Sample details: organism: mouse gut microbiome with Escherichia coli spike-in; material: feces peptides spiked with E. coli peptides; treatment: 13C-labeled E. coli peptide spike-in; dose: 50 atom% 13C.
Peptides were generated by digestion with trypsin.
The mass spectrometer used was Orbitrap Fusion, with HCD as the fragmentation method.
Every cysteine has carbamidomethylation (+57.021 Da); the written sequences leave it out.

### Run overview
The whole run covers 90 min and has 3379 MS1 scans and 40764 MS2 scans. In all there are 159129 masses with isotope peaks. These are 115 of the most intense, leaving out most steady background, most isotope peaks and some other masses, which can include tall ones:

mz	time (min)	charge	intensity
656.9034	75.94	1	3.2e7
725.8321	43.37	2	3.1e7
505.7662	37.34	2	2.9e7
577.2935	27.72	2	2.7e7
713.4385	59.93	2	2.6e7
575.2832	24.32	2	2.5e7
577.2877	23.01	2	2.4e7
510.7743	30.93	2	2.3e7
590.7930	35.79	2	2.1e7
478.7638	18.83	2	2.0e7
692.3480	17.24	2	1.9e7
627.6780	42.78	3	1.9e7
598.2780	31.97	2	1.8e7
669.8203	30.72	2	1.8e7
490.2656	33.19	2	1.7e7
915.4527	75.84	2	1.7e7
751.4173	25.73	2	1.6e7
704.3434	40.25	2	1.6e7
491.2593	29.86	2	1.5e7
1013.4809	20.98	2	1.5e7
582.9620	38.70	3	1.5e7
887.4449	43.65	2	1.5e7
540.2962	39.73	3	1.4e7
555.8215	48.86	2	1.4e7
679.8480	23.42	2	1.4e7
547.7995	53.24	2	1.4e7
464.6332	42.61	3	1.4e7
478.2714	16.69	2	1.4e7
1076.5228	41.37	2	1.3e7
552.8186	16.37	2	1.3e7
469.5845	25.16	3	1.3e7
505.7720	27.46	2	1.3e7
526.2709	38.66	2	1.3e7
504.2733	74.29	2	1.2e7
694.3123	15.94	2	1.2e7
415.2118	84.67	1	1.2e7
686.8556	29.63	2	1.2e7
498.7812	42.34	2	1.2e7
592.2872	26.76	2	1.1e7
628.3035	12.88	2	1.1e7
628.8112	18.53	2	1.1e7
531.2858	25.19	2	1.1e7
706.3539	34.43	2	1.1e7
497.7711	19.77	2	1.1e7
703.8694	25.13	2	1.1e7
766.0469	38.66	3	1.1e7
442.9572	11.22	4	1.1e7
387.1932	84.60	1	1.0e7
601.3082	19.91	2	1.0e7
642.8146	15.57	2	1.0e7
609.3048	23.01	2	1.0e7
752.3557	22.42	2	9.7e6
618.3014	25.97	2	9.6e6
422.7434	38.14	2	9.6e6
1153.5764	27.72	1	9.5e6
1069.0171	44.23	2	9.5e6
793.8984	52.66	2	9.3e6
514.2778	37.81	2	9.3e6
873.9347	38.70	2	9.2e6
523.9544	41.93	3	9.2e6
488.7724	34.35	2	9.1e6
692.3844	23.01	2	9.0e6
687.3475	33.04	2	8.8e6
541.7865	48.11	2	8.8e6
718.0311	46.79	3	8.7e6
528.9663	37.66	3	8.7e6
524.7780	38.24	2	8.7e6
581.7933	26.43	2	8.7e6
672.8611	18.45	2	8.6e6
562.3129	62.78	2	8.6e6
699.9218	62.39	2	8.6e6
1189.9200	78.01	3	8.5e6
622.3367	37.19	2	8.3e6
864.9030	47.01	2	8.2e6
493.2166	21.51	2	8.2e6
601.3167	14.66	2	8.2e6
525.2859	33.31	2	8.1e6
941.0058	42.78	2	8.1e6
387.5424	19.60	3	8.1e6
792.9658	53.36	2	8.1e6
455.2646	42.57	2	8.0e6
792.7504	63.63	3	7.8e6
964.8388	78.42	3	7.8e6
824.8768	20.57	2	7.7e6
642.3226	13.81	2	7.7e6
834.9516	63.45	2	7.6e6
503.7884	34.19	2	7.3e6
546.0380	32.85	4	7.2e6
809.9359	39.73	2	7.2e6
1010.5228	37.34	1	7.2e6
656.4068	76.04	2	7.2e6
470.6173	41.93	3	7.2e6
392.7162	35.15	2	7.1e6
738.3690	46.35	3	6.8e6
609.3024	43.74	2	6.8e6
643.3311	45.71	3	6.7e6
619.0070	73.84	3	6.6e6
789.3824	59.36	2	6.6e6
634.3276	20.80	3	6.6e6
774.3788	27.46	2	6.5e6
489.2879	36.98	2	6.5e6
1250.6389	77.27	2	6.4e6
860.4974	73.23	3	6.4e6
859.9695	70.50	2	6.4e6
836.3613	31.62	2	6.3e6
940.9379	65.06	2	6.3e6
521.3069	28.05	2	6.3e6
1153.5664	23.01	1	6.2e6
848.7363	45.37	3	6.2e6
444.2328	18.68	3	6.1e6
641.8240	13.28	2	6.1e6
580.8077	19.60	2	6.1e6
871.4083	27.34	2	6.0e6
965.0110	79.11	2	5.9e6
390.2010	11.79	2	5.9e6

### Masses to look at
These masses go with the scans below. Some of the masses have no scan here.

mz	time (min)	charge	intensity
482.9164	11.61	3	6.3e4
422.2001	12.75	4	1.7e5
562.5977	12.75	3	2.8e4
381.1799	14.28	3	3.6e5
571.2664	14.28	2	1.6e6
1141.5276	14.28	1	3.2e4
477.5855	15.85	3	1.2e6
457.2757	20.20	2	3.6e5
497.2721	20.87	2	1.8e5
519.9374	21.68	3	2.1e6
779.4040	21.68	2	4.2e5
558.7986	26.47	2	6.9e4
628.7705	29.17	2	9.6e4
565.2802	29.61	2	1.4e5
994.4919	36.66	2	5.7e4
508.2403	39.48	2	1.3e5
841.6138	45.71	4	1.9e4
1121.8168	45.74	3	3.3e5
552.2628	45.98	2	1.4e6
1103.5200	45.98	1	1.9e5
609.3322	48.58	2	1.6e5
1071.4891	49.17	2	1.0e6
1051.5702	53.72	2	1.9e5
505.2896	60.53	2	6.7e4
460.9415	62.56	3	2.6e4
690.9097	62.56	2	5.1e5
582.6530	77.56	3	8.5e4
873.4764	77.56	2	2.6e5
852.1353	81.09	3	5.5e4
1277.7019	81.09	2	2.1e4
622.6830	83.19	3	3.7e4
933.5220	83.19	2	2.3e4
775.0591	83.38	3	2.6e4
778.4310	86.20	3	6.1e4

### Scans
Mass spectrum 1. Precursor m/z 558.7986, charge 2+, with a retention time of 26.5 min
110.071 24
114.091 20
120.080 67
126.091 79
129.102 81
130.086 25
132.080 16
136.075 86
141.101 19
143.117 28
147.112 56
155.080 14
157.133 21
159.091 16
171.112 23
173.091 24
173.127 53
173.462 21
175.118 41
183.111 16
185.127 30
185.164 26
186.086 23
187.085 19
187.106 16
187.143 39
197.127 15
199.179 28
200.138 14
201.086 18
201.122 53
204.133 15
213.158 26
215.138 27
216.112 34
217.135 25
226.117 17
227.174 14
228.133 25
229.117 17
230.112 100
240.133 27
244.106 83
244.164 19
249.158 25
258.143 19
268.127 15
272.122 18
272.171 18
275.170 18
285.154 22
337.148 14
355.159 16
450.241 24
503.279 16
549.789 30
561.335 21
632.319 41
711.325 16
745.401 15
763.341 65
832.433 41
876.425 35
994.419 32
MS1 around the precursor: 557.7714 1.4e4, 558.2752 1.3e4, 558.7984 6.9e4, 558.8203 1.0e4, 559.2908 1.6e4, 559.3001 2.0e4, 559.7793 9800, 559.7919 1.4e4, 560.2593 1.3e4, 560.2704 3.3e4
Candidate peptides: {"QGVSIEDIQK": 0.99}
Peak annotations: y1 147.112, y2 275.170, y4 503.279, y5 632.319, y6 745.401, y7 832.433, b2 186.086, b3 285.154, y1-H2O 129.102, y1-NH3 130.086, y2-NH3 258.143, b3-NH3 268.127, b4-NH3 355.159, b7-H2O 711.325, precursor-H2O²⁺ 549.789

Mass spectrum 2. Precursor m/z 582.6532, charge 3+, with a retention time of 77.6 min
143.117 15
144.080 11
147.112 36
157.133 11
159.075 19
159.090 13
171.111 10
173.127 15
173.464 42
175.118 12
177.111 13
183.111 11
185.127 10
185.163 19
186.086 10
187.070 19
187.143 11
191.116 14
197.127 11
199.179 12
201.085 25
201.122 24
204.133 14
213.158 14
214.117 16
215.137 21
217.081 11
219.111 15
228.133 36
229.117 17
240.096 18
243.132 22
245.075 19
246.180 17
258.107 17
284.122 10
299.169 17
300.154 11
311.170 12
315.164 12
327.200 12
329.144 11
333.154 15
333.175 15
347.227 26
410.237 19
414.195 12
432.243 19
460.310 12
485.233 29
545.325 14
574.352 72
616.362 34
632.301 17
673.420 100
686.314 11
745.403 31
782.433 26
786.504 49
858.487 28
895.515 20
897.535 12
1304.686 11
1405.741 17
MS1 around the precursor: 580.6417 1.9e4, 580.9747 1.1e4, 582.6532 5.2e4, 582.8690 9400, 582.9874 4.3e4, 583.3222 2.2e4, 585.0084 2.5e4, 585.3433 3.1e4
Candidate peptides: {"ADLNAFAEQLVNLTVK": 0.99}
Peak annotations: y1 147.112, y2 246.180, y3 347.227, y4 460.310, y5 574.352, y6 673.420, y7 786.504, b2 187.070, b3 300.154, b4 414.195, b5 485.233, b6 632.301, y8-NH3 897.535, b7-NH3 686.314, a2 159.075, int. LNA 299.169, int. LVN 327.200, int. AEQ 329.144, int. NAF 333.154

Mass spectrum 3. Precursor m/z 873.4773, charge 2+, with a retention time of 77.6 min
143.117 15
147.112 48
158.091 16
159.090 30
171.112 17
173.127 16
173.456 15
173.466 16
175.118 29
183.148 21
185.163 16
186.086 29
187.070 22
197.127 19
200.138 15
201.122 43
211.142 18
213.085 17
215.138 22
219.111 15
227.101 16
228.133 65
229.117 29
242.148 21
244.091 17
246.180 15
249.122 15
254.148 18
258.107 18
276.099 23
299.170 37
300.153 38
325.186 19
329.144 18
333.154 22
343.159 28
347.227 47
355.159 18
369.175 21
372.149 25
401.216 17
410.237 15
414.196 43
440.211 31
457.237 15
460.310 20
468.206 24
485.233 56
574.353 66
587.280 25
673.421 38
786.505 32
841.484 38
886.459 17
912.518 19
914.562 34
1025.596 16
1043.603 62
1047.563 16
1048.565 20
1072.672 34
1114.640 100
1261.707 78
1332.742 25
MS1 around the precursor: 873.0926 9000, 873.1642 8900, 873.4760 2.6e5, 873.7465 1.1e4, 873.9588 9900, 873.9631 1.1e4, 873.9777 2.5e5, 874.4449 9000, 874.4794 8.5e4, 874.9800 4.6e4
The same neutral mass as scan 2, at another charge and at about the same time. Recurring here: scan 2's b5, y1, y2, y3, y4, y5, y6 and y7.
Candidate peptides: {"ADLNAFAEQLVNLTVK": 0.99}
Peak annotations: y1 147.112, y2 246.180, y3 347.227, y4 460.310, y5 574.353, y6 673.421, y7 786.505, y8 914.562, y9 1043.603, y10 1114.640, y11 1261.707, y12 1332.742, b2 187.070, b3 300.153, b4 414.196, b5 485.233, y9-H2O 1025.596, b5-NH3 468.206, a5 457.237, int. NA-CO 158.091, int. TV-CO 173.127, int. NA 186.086, int. LT-H2O 197.127, int. LN-CO 200.138, int. TV 201.122, int. LT 215.138, int. AF 219.111, int. LN 228.133, int. DL 229.117, int. QL 242.148, int. EQ 258.107, int. LNA 299.170, int. AEQ 329.144, int. NAF 333.154, int. DLN 343.159

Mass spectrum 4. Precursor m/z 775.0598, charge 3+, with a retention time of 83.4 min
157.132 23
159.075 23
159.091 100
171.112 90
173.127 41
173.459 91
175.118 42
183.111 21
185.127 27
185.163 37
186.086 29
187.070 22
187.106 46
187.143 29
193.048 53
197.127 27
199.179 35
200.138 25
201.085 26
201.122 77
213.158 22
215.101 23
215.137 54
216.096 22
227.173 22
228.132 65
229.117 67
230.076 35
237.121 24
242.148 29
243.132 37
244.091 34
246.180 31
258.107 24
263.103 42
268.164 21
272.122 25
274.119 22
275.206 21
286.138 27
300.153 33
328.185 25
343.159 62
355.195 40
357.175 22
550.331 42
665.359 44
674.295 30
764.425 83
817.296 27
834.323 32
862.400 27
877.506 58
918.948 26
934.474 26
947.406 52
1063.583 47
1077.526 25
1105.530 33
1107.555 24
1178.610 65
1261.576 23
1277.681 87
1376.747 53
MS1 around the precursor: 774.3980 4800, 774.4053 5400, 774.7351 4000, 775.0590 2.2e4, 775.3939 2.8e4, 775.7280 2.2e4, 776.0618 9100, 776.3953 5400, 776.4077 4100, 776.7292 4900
Candidate peptides: {"LGGDDFDNIVVDWIVDQFKK": 0.99}
Peak annotations: y2 275.206, y4 550.331, y5 665.359, y6 764.425, y7 877.506, y8 1063.583, y9 1178.610, y10 1277.681, y11 1376.747, y19²⁺ 1105.530, b2 171.112, b3 228.132, b4 343.159, b8 834.323, b9 947.406, b8-NH3 817.296, a3 200.138, int. GGD 230.076, int. IVD 328.185, immonium W 159.091

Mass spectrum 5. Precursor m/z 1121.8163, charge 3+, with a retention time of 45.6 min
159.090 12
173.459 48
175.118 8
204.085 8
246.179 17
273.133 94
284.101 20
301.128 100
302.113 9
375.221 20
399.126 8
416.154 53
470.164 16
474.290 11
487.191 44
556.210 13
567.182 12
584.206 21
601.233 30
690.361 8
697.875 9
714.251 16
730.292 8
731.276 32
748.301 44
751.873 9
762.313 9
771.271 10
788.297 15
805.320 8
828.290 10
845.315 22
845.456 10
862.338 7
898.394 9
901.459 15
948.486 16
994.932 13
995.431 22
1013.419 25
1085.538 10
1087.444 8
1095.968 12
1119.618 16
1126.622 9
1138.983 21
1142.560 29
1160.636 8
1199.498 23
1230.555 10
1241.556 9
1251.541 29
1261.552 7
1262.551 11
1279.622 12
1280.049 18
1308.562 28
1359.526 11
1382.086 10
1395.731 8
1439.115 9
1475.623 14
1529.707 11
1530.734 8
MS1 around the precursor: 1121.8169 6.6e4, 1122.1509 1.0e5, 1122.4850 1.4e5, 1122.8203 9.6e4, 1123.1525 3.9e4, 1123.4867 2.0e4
Candidate peptides: {"NWDANFGGPGASSNPCSDSYHGPSPNSEVEVK": 0.99}
Peak annotations: y2 246.179, y3 375.221, y4 474.290, y6 690.361, y8 901.459, y10 1085.538, y11 1142.560, y12 1279.622, y14 1529.707, y18²⁺ 994.932, y21²⁺ 1138.983, y24²⁺ 1251.541, y25²⁺ 1280.049, y26²⁺ 1308.562, y27²⁺ 1382.086, y28²⁺ 1439.115, b2 301.128, b3 416.154, b4 487.191, b5 601.233, b6 748.301, b7 805.320, b8 862.338, b11 1087.444, b2-NH3 284.101, b3-NH3 399.126, b4-NH3 470.164, b5-NH3 584.206, b6-H2O 730.292, b6-NH3 731.276, b7-NH3 788.297, b8-NH3 845.315, a2 273.133, int. WD 302.113, immonium W 159.090, y18²⁺+i 995.431

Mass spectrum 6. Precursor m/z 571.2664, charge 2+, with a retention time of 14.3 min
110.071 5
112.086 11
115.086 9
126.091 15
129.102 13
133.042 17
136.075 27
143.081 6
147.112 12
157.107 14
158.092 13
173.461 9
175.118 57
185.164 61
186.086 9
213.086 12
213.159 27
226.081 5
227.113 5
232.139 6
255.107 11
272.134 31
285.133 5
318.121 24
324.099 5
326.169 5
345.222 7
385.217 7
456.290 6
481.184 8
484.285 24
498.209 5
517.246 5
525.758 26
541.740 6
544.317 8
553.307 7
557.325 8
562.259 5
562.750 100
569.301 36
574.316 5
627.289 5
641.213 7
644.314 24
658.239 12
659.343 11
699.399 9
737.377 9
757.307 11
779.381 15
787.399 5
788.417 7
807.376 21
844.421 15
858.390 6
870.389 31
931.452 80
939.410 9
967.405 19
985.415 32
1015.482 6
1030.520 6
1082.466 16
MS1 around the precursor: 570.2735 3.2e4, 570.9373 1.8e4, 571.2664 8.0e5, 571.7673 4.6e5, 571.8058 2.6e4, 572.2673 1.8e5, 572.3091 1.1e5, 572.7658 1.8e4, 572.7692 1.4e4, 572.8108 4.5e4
Candidate peptides: {"RDLVCYCR": 0.99}
Peak annotations: y1 175.118, y3 498.209, y4 658.239, y5 757.307, y6 870.389, y7 985.415, b2 272.134, b3 385.217, b4 484.285, b5 644.314, b6 807.376, b7 967.405, y1-H2O 157.107, y1-NH3 158.092, y2-NH3 318.121, y3-NH3 481.184, y4-NH3 641.213, b2-NH3 255.107, b5-NH3 627.289, a4 456.290, a6 779.381, a7 939.410, precursor-H2O²⁺ 562.259, precursor-NH3²⁺ 562.750, int. LV-CO 185.164, int. LV 213.159, int. CY 324.099, immonium R-NH3 112.086, immonium C(cam) 133.042, immonium Y 136.075

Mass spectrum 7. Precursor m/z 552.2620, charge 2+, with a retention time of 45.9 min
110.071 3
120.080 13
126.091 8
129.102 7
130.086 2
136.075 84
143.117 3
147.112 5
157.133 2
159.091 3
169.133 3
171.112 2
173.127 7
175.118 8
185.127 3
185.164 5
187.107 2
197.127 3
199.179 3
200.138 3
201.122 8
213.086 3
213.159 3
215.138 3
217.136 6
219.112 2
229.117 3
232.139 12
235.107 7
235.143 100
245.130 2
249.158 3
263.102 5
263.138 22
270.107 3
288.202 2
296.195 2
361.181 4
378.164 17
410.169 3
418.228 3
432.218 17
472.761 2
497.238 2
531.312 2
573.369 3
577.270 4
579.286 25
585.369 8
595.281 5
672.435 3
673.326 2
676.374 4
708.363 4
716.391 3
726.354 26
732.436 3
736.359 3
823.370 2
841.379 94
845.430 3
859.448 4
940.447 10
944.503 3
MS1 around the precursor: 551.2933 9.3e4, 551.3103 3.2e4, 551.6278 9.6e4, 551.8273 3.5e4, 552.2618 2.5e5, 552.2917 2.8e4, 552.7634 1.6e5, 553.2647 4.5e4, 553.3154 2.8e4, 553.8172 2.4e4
Candidate peptides: {"YVDFFAEGR": 0.99}
Peak annotations: y1 175.118, y2 232.139, y3 361.181, y4 432.218, y5 579.286, y6 726.354, y7 841.379, y8 940.447, b2 263.138, b3 378.164, y7-H2O 823.370, b2-H2O 245.130, a2 235.143, int. FA 219.112, int. DF-CO 235.107, int. DF 263.102, int. DFF 410.169, immonium F 120.080, immonium Y 136.075

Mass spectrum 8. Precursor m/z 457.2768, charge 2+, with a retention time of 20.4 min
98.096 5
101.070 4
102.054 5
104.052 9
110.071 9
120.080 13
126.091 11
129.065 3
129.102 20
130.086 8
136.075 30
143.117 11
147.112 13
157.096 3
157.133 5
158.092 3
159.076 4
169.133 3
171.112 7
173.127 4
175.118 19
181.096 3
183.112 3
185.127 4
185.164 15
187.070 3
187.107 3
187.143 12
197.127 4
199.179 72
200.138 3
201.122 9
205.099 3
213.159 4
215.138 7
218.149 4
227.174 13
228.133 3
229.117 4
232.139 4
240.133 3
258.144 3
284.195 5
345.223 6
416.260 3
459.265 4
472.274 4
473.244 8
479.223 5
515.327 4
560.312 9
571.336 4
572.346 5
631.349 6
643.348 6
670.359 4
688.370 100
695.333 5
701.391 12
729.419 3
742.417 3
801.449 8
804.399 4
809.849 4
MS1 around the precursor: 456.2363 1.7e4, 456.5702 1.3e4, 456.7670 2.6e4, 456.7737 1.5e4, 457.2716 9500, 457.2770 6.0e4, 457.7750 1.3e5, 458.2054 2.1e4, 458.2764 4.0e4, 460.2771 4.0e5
Candidate peptides: no peptide assigned

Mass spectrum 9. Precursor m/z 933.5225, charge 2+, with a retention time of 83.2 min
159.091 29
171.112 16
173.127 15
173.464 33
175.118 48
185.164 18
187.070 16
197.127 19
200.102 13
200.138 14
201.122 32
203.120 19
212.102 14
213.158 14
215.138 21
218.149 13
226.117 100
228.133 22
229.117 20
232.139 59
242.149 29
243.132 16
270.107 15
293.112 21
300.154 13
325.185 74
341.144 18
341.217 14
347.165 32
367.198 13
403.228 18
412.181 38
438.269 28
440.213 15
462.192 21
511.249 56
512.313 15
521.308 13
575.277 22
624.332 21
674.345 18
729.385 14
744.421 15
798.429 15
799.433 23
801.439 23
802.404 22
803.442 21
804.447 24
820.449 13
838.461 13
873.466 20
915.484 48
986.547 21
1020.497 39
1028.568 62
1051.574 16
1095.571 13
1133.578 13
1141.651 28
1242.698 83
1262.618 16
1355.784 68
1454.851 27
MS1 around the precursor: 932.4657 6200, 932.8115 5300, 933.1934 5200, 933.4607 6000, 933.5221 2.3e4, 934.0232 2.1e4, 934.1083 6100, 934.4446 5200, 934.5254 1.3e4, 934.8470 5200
Candidate peptides: {"AN[Deamidated]PQVITLLLQVLDDGR": 0.95}
Peak annotations: y1 175.118, y2 232.139, y3 347.165, y4 462.192, y5 575.277, y6 674.345, y7 802.404, y8 915.484, y9 1028.568, y10 1141.651, y11 1242.698, y12 1355.784, y13 1454.851, b2 187.070, b4 412.181, b5 511.249, b6 624.332, b8 838.461, b8-H2O 820.449, int. VI-CO 185.164, int. IT-H2O 197.127, int. QV-CO 200.138, int. LD-CO 201.122, int. VI 213.158, int. IT 215.138, int. PQ 226.117, int. QV 228.133, int. LD 229.117, int. LQ 242.149, int. PQV 325.185, int. N[Deamidated]PQ 341.144, int. QVI 341.217, int. PQVI 438.269, int. N[Deamidated]PQV 440.213

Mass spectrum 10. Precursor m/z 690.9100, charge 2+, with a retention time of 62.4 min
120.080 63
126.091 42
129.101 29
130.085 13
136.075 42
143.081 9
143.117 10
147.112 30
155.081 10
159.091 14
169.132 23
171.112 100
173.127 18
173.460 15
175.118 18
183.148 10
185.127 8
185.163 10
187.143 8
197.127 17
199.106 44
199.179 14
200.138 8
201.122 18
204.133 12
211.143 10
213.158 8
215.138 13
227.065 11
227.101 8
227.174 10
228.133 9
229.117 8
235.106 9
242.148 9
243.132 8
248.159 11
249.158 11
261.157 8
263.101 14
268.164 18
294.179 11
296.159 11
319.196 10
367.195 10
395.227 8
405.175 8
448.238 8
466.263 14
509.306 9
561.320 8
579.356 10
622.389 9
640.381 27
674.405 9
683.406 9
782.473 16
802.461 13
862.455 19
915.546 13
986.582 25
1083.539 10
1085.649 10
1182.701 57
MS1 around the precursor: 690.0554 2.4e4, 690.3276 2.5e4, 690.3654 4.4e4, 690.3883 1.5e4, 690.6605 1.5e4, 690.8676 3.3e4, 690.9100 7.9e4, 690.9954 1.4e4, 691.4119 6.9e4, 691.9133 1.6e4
Candidate peptides: {"TPPVAIQLLEATK": 0.99}
Peak annotations: y1 147.112, y2 248.159, y3 319.196, y4 448.238, y5 561.320, y6 674.405, y7 802.461, y8 915.546, y9 986.582, y10 1085.649, y11 1182.701, y12²⁺ 640.381, b2 199.106, b3 296.159, b4 395.227, b5 466.263, y1-H2O 129.101, y1-NH3 130.085, a2 171.112, a3 268.164, int. PV-CO 169.132, int. AI 185.127, int. PV 197.127, int. LL-CO 199.179, int. LE-CO 215.138, int. LL 227.174, int. IQ 242.148, int. LE 243.132, int. PPV 294.179, int. PVAIQ 509.306, int. PVAIQL 622.389

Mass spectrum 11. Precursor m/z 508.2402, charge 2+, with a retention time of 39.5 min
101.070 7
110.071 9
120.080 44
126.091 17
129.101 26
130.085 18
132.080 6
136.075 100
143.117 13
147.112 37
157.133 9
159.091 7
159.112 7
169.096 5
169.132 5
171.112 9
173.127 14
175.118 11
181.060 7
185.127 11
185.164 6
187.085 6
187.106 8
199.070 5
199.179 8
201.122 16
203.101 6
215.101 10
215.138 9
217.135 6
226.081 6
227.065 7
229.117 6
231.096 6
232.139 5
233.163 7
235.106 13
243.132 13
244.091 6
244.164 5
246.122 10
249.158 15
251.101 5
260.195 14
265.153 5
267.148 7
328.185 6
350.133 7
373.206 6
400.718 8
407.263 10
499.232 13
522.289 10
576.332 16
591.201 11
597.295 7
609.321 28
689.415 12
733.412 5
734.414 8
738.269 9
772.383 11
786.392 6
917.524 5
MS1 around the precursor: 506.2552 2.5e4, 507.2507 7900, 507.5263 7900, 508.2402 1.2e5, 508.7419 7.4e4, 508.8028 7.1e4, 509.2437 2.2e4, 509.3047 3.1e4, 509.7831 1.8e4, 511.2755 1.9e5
Candidate peptides: {"QDYSDFLK": 0.99}
Peak annotations: y1 147.112, y2 260.195, y3 407.263, y4 522.289, y5 609.321, y6 772.383, b2 244.091, y1-H2O 129.101, y1-NH3 130.085, b2-H2O 226.081, b2-NH3 227.065, b5-H2O 591.201, b6-H2O 738.269, a1 101.070, precursor-H2O²⁺ 499.232, int. YS 251.101, int. SDF 350.133, immonium F 120.080, immonium Y 136.075
Likely also present: VDIITGTLGK, charge 2, m/z 508.80; its peaks: b2 215.101, b3 328.185, y6 576.332, y7 689.415, y9 917.524

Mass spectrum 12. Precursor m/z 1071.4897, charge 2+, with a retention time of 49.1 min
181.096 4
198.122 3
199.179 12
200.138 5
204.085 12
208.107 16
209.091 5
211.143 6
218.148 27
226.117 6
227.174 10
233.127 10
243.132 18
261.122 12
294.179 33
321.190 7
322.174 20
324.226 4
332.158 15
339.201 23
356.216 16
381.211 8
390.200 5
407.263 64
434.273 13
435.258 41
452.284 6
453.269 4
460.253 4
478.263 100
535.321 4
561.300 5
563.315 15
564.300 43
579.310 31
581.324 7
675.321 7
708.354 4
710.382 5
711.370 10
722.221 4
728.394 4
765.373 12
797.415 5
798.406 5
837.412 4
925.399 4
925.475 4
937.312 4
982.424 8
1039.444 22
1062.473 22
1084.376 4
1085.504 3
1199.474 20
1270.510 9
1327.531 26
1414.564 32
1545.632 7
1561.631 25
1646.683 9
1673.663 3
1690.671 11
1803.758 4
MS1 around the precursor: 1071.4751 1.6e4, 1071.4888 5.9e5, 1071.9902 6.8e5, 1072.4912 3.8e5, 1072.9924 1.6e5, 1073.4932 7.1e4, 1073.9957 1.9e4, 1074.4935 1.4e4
Candidate peptides: {"QPLLEFSGACGGCGETPYAK": 0.75}
Peak annotations: y2 218.148, y3 381.211, y4 478.263, y5 579.310, y6 708.354, y7 765.373, y8 925.399, y9 982.424, y10 1039.444, y11 1199.474, y12 1270.510, y13 1327.531, y14 1414.564, y15 1561.631, y16 1690.671, y17 1803.758, b2 226.117, b3 339.201, b4 452.284, b5 581.324, b6 728.394, y2-H2O 200.138, y4-H2O 460.253, y5-H2O 561.300, b2-H2O 208.107, b2-NH3 209.091, b3-H2O 321.190, b3-NH3 322.174, b4-H2O 434.273, b4-NH3 435.258, b5-H2O 563.315, b5-NH3 564.300, b6-H2O 710.382, b6-NH3 711.370, b7-H2O 797.415, b7-NH3 798.406, b9-H2O 925.475, b10-H2O 1085.504, b15-H2O 1545.632, b16-H2O 1646.683, a2 198.122, precursor-H2O²⁺ 1062.473, int. LL-CO 199.179, int. PL 211.143, int. LL 227.174, int. PY-CO 233.127, int. LE 243.132, int. PY 261.122, int. PLL 324.226, int. PYA 332.158, int. LLE 356.216, int. LEF 390.200, int. PLLE 453.269

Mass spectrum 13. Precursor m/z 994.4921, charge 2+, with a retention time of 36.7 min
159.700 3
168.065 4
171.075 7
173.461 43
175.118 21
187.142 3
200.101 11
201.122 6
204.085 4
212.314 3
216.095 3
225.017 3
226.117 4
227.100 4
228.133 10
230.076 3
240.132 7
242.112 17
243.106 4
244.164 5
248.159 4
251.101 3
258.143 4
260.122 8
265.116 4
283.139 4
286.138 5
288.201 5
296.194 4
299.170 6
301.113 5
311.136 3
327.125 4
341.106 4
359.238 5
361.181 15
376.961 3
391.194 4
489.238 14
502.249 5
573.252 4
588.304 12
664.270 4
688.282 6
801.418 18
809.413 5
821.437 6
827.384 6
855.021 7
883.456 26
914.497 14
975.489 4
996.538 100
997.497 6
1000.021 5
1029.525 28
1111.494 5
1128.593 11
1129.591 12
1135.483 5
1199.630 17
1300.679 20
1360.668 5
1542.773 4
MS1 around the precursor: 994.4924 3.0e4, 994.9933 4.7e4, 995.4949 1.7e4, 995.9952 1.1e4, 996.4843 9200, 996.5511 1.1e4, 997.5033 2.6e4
Candidate peptides: {"STAADNQTAVDINVVQGER": 0.99}
Peak annotations: y1 175.118, y3 361.181, y4 489.238, y5 588.304, y7 801.418, y8 914.497, y9 1029.525, y10 1128.593, y11 1199.630, y12 1300.679, y14 1542.773, b3 260.122, b7 688.282, b2-H2O 171.075, b3-H2O 242.112, int. AVD 286.138, int. ADN 301.113, y10+i 1129.591

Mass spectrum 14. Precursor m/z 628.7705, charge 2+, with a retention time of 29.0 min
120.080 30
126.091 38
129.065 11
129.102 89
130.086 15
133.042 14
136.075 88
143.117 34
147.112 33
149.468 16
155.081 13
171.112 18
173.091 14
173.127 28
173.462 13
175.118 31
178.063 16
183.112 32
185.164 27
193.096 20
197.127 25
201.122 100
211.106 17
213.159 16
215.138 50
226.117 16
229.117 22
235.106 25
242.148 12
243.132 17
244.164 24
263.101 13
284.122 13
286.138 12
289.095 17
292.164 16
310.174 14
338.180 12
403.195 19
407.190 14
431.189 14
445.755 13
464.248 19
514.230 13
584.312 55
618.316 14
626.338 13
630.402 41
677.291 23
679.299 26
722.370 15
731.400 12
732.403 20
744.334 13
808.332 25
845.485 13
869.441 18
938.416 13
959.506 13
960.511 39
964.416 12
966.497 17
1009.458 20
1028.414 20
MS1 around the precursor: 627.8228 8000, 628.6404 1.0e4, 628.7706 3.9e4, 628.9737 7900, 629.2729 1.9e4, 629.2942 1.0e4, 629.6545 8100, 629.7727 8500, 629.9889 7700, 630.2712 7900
Candidate peptides: {"EVGYMYGM[Oxidation]YK": 0.99}
Peak annotations: y1 147.112, y2 310.174, y4 514.230, y5 677.291, y6 808.332, y8 1028.414, b2 229.117, b3 286.138, y1-H2O 129.102, y1-NH3 130.086, y2-H2O 292.164, y6-CH4SO 744.334, y8-CH4SO 964.416, b2-H2O 211.106, b4-H2O 431.189, a2 201.122, immonium Y 136.075

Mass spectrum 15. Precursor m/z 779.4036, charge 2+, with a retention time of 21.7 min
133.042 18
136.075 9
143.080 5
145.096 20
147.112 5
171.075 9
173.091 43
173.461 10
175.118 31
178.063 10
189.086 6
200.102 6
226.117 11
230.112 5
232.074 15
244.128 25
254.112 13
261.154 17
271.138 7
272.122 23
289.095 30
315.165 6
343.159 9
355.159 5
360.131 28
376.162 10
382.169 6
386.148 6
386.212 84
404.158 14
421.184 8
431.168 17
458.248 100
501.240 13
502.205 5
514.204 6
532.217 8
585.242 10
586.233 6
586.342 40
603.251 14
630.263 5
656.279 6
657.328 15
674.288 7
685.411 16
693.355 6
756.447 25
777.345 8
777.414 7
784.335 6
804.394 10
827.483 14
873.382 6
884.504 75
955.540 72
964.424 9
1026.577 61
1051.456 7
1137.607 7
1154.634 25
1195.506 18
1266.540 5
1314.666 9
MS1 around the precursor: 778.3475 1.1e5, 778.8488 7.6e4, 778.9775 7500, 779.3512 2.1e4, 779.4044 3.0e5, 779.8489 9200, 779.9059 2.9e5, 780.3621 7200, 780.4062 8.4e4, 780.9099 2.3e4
Candidate peptides: {"TAACQAAGAAVKPWR": 0.99}
Peak annotations: y1 175.118, y3 458.248, y4 586.342, y5 685.411, y6 756.447, y7 827.483, y8 884.504, y9 955.540, y10 1026.577, y11 1154.634, y12 1314.666, y13²⁺ 693.355, b2 173.091, b3 244.128, b4 404.158, b5 532.217, b6 603.251, b7 674.288, b10 873.382, y11-NH3 1137.607, b3-H2O 226.117, b4-H2O 386.148, b5-H2O 514.204, b6-H2O 585.242, b7-H2O 656.279, b9-H2O 784.335, a2 145.096, a4 376.162, int. AA 143.080, int. QA 200.102, int. AC 232.074, int. QAA 271.138, int. CQ 289.095, int. ACQ 360.131, int. AACQ 431.168, immonium C(cam) 133.042

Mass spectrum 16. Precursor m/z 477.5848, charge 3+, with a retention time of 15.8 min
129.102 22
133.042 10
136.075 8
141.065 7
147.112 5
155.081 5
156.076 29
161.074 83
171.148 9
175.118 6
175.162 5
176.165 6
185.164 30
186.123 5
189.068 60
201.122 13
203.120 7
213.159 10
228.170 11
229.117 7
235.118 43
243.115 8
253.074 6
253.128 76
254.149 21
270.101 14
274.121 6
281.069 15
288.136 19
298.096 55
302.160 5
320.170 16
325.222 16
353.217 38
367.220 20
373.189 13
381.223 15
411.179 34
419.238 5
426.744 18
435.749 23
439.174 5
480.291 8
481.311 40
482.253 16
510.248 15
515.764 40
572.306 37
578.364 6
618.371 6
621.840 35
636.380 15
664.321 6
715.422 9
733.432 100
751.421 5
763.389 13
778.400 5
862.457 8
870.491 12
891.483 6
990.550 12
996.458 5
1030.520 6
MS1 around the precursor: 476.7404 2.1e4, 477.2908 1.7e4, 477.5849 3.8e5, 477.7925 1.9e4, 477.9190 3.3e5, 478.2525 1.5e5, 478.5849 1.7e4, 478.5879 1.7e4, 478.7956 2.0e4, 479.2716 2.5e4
Candidate peptides: {"GMVICHPGVVKPH": 0.99}
Peak annotations: y1 156.076, y2 253.128, y3 381.223, y4 480.291, y6 636.380, y7 733.432, y7²⁺ 367.220, y8 870.491, y8²⁺ 435.749, y9 1030.520, y9²⁺ 515.764, y10²⁺ 572.306, y11²⁺ 621.840, b2 189.068, b3 288.136, y2-H2O 235.118, a2 161.074, int. PG 155.081, int. VI-CO 185.164, int. VI 213.159, int. VK 228.170, int. PGV 254.149, int. CH-CO 270.101, int. IC 274.121, int. CH 298.096, int. VKP 325.222, int. PGVV 353.217, int. VIC 373.189, int. ICH 411.179, int. PGVVK 481.311, int. VICH 510.248, int. PGVVKP 578.364, immonium C(cam) 133.042

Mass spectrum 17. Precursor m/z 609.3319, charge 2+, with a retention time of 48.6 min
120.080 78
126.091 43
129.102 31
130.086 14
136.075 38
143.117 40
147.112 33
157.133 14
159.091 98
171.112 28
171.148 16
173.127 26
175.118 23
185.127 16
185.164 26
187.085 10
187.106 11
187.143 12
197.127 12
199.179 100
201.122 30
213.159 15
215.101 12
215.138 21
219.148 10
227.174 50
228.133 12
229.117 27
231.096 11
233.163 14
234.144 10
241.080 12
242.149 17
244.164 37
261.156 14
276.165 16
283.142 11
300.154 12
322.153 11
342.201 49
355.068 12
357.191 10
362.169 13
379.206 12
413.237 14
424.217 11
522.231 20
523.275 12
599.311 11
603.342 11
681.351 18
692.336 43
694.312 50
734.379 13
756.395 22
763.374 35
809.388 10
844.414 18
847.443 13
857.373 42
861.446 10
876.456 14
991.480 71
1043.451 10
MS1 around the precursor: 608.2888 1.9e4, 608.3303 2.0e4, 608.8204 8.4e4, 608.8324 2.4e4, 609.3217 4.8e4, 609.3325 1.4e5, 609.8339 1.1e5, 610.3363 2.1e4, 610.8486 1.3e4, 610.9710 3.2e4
Candidate peptides: {"LLDLAGITCNK": 0.99}
Peak annotations: y1 147.112, y2 261.156, y4 522.231, y6 692.336, y7 763.374, y8 876.456, y9 991.480, b2 227.174, b3 342.201, y1-H2O 129.102, y1-NH3 130.086, a2 199.179, int. LAG 242.149, int. DLA 300.154, int. LDLA 413.237

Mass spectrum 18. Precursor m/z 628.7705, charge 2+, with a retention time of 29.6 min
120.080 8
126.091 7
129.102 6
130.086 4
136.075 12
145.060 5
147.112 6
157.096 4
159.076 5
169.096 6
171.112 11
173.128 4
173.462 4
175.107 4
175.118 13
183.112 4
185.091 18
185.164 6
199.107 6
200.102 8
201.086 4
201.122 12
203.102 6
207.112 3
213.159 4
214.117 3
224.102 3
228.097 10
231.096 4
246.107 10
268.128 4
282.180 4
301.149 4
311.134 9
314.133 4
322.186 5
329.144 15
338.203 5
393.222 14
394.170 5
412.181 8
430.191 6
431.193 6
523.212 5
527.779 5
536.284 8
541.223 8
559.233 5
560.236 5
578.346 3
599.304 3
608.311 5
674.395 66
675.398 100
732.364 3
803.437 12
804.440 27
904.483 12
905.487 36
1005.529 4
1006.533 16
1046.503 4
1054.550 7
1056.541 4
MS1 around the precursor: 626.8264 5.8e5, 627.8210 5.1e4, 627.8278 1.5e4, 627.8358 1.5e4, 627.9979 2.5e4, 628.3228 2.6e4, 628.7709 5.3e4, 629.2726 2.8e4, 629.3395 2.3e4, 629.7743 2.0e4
Candidate peptides: {"EVGYM[Oxidation]YGMYK": 0.15, "EVGYMYGM[Oxidation]YK": 0.15}
Same sequence; the site is what is uncertain.
Peak annotations (best match): y1 147.112, y1-H2O 129.102, y1-NH3 130.086, b3-H2O 268.128, b4-H2O 431.193, a2 201.122, immonium Y 136.075

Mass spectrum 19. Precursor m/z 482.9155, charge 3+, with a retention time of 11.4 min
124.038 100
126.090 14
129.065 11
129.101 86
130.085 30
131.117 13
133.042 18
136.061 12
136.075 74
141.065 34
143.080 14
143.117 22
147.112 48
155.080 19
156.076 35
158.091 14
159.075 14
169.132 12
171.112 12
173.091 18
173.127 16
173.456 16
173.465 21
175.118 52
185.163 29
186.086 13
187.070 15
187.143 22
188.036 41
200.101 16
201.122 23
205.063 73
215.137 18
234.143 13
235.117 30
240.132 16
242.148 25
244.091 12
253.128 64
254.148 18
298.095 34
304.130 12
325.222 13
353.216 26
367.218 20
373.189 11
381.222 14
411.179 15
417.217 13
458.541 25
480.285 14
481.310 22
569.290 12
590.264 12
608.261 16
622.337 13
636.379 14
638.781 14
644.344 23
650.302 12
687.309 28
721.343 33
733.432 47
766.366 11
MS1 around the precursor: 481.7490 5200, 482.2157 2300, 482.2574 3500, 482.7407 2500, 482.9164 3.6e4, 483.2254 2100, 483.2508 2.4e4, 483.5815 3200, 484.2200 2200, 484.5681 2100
Compared with scan 16, the neutral mass is about 15.99 Da heavier. Shared peaks include that scan's y1, y2, y3, y4, y6, y7 and y7²⁺. Moved by the same mass: that scan's b2 to 205.063, b3 to 304.130.
Candidate peptides: {"GM[Oxidation]VICHPGVVKPH": 0.99}
Peak annotations: y1 156.076, y2 253.128, y3 381.222, y4 480.285, y6 636.379, y7 733.432, y7²⁺ 367.218, b2 205.063, b3 304.130, b4 417.217, y2-H2O 235.117, b2-CH4SO 141.065, b3-CH4SO 240.132, b4-CH4SO 353.216, b6-CH4SO 650.302, immonium C(cam) 133.042

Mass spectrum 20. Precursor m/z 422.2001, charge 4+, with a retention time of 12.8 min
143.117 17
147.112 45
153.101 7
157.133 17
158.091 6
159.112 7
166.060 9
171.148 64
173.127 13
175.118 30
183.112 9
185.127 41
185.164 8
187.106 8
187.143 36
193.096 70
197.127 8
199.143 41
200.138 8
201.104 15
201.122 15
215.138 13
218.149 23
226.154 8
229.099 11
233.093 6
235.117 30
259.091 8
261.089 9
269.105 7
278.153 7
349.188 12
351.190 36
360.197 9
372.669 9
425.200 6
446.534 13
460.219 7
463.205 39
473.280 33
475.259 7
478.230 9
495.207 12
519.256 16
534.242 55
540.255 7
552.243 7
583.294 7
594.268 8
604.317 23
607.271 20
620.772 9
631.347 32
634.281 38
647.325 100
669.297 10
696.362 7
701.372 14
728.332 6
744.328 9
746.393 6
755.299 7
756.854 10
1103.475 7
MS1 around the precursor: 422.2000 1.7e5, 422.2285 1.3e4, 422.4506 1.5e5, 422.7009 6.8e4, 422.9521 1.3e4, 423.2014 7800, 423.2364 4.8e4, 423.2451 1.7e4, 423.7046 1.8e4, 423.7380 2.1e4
Candidate peptides: {"GYKPHMEVHEEMAK": 0.99}
Peak annotations: y1 147.112, y2 218.149, y4 478.230, y5 607.271, y6 744.328, y6²⁺ 372.669, y9 1103.475, y9²⁺ 552.243, y10²⁺ 620.772, b3 349.188, b5 583.294, b9²⁺ 540.255, b11²⁺ 669.297, b11³⁺ 446.534, y2-H2O 200.138, y2-NH3 201.122, y4-H2O 460.219, a2 193.096, int. PHMEV 594.268

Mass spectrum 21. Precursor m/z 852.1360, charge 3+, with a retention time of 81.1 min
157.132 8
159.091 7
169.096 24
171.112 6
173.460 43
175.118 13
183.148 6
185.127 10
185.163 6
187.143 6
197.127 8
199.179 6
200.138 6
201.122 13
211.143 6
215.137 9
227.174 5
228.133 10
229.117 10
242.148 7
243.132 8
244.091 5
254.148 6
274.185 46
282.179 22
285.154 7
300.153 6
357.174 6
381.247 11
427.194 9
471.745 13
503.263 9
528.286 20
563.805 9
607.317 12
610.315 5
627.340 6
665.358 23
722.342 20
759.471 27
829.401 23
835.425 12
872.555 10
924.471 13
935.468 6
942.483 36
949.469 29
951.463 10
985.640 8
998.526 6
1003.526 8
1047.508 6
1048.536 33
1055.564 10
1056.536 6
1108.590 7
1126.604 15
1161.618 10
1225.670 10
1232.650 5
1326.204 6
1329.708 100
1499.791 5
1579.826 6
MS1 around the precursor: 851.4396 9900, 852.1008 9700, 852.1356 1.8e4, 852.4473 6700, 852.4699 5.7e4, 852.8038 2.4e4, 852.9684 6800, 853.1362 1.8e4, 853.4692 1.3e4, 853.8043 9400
Candidate peptides: {"QGVQTISDLIAVPALVNLDFADVR": 0.99}
Peak annotations: y1 175.118, y2 274.185, y5 607.317, y6 722.342, y7 835.425, y8 949.469, y9 1048.536, y10 1161.618, y11 1232.650, y12 1329.708, y12²⁺ 665.358, b3 285.154, b6 627.340, b8 829.401, b9 942.483, b10 1055.564, b11 1126.604, b12 1225.670, b6-NH3 610.315, b9-H2O 924.471, b11-H2O 1108.590, int. IA-CO 157.132, int. PA 169.096, int. AV 171.112, int. IA 185.127, int. TI-CO 187.143, int. VP 197.127, int. LI-CO 199.179, int. VQ-CO 200.138, int. IS 201.122, int. TI 215.137, int. LI 227.174, int. VQ 228.133, int. DL 229.117, int. PAL 282.179, int. IAVP 381.247

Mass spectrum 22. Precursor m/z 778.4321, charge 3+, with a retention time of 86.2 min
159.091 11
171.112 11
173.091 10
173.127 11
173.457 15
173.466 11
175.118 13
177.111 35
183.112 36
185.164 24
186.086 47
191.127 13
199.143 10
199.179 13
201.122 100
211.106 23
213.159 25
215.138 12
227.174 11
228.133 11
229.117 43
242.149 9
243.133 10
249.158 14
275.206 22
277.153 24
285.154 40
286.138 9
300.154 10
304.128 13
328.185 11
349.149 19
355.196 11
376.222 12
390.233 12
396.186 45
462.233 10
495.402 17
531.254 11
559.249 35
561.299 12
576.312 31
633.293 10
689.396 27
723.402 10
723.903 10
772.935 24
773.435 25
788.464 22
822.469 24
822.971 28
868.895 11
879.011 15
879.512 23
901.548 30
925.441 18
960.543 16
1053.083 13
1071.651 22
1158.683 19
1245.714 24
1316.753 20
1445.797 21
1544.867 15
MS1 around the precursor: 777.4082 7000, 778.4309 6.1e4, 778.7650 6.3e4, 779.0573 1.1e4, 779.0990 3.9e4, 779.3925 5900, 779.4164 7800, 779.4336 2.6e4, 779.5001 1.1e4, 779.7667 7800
Candidate peptides: {"EVGQYLVVEASSGIIVIWDKK": 0.99}
Peak annotations: y2 275.206, y3 390.233, y4 576.312, y5 689.396, y6 788.464, y7 901.548, y9 1071.651, y10 1158.683, y11 1245.714, y12 1316.753, y13 1445.797, y13²⁺ 723.402, y14 1544.867, y14²⁺ 772.935, y15²⁺ 822.469, y16²⁺ 879.011, y17²⁺ 960.543, y19²⁺ 1053.083, b2 229.117, b3 286.138, b2-H2O 211.106, b4-H2O 396.186, b5-H2O 559.249, a2 201.122, int. GI 171.112, int. LV-CO 185.164, int. GQ 186.086, int. VV 199.143, int. II-CO 199.179, int. LV 213.159, int. II 227.174, int. YL-CO 249.158, int. YL 277.153, int. VGQ 285.154, int. VEA 300.154, int. VVE 328.185, int. GQY 349.149, int. YLV 376.222, int. GQYL 462.233, immonium W 159.091, y13²⁺+i 723.903, y14²⁺+i 773.435, y15²⁺+i 822.971, y16²⁺+i 879.512

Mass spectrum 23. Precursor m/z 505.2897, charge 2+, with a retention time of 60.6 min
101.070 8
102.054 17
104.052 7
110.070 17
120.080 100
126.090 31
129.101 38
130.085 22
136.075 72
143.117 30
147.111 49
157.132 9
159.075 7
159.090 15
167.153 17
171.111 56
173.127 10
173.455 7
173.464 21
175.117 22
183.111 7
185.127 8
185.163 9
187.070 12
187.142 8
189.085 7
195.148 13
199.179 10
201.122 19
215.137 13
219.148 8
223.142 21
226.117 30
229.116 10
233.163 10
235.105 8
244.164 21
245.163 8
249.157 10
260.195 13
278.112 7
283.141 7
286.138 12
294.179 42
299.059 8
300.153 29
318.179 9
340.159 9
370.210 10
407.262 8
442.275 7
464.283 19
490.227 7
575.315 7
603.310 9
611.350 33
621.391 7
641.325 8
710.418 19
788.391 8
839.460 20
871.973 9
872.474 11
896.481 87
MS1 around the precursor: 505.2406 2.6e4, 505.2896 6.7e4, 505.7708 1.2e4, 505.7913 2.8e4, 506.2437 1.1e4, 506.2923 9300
Candidate peptides: {"IGEVFGIFK": 0.99}
Peak annotations: y1 147.111, y2 294.179, y3 407.262, y4 464.283, y5 611.350, y6 710.418, y7 839.460, y8 896.481, b2 171.111, b3 300.153, b6 603.310, y1-H2O 129.101, y1-NH3 130.085, a2 143.117, a6 575.315, int. GE-CO 159.075, int. GE 187.070, int. EV-CO 201.122, int. EV 229.116, int. GEV 286.138, int. FGI 318.179, immonium E 102.054, immonium F 120.080

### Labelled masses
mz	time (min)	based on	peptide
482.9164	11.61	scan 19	GM[Oxidation]VICHPGVVKPH
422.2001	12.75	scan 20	GYKPHMEVHEEMAK
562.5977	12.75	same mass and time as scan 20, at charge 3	GYKPHMEVHEEMAK
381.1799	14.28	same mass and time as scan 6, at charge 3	RDLVCYCR
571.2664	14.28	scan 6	RDLVCYCR
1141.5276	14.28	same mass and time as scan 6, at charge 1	RDLVCYCR
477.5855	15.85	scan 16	GMVICHPGVVKPH
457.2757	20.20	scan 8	unlabelled
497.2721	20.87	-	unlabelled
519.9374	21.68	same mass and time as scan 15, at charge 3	TAACQAAGAAVKPWR
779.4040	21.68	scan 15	TAACQAAGAAVKPWR
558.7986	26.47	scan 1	QGVSIEDIQK
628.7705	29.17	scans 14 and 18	EVGYMYGM[Oxidation]YK
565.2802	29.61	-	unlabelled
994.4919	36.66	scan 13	STAADNQTAVDINVVQGER
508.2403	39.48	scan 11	QDYSDFLK
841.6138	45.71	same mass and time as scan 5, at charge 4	NWDANFGGPGASSNPCSDSYHGPSPNSEVEVK
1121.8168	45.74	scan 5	NWDANFGGPGASSNPCSDSYHGPSPNSEVEVK
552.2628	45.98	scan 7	YVDFFAEGR
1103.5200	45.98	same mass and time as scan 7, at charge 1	YVDFFAEGR
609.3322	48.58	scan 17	LLDLAGITCNK
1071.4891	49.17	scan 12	QPLLEFSGACGGCGETPYAK (uncertain)
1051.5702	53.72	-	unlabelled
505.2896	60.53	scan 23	IGEVFGIFK
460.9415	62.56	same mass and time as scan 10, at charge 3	TPPVAIQLLEATK
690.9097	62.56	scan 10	TPPVAIQLLEATK
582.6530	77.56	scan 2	ADLNAFAEQLVNLTVK
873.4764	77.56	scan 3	ADLNAFAEQLVNLTVK
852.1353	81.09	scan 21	QGVQTISDLIAVPALVNLDFADVR
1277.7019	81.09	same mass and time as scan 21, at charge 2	QGVQTISDLIAVPALVNLDFADVR
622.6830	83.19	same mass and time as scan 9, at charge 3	AN[Deamidated]PQVITLLLQVLDDGR
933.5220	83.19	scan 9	AN[Deamidated]PQVITLLLQVLDDGR
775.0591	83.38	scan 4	LGGDDFDNIVVDWIVDQFKK
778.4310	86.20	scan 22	EVGQYLVVEASSGIIVIWDKK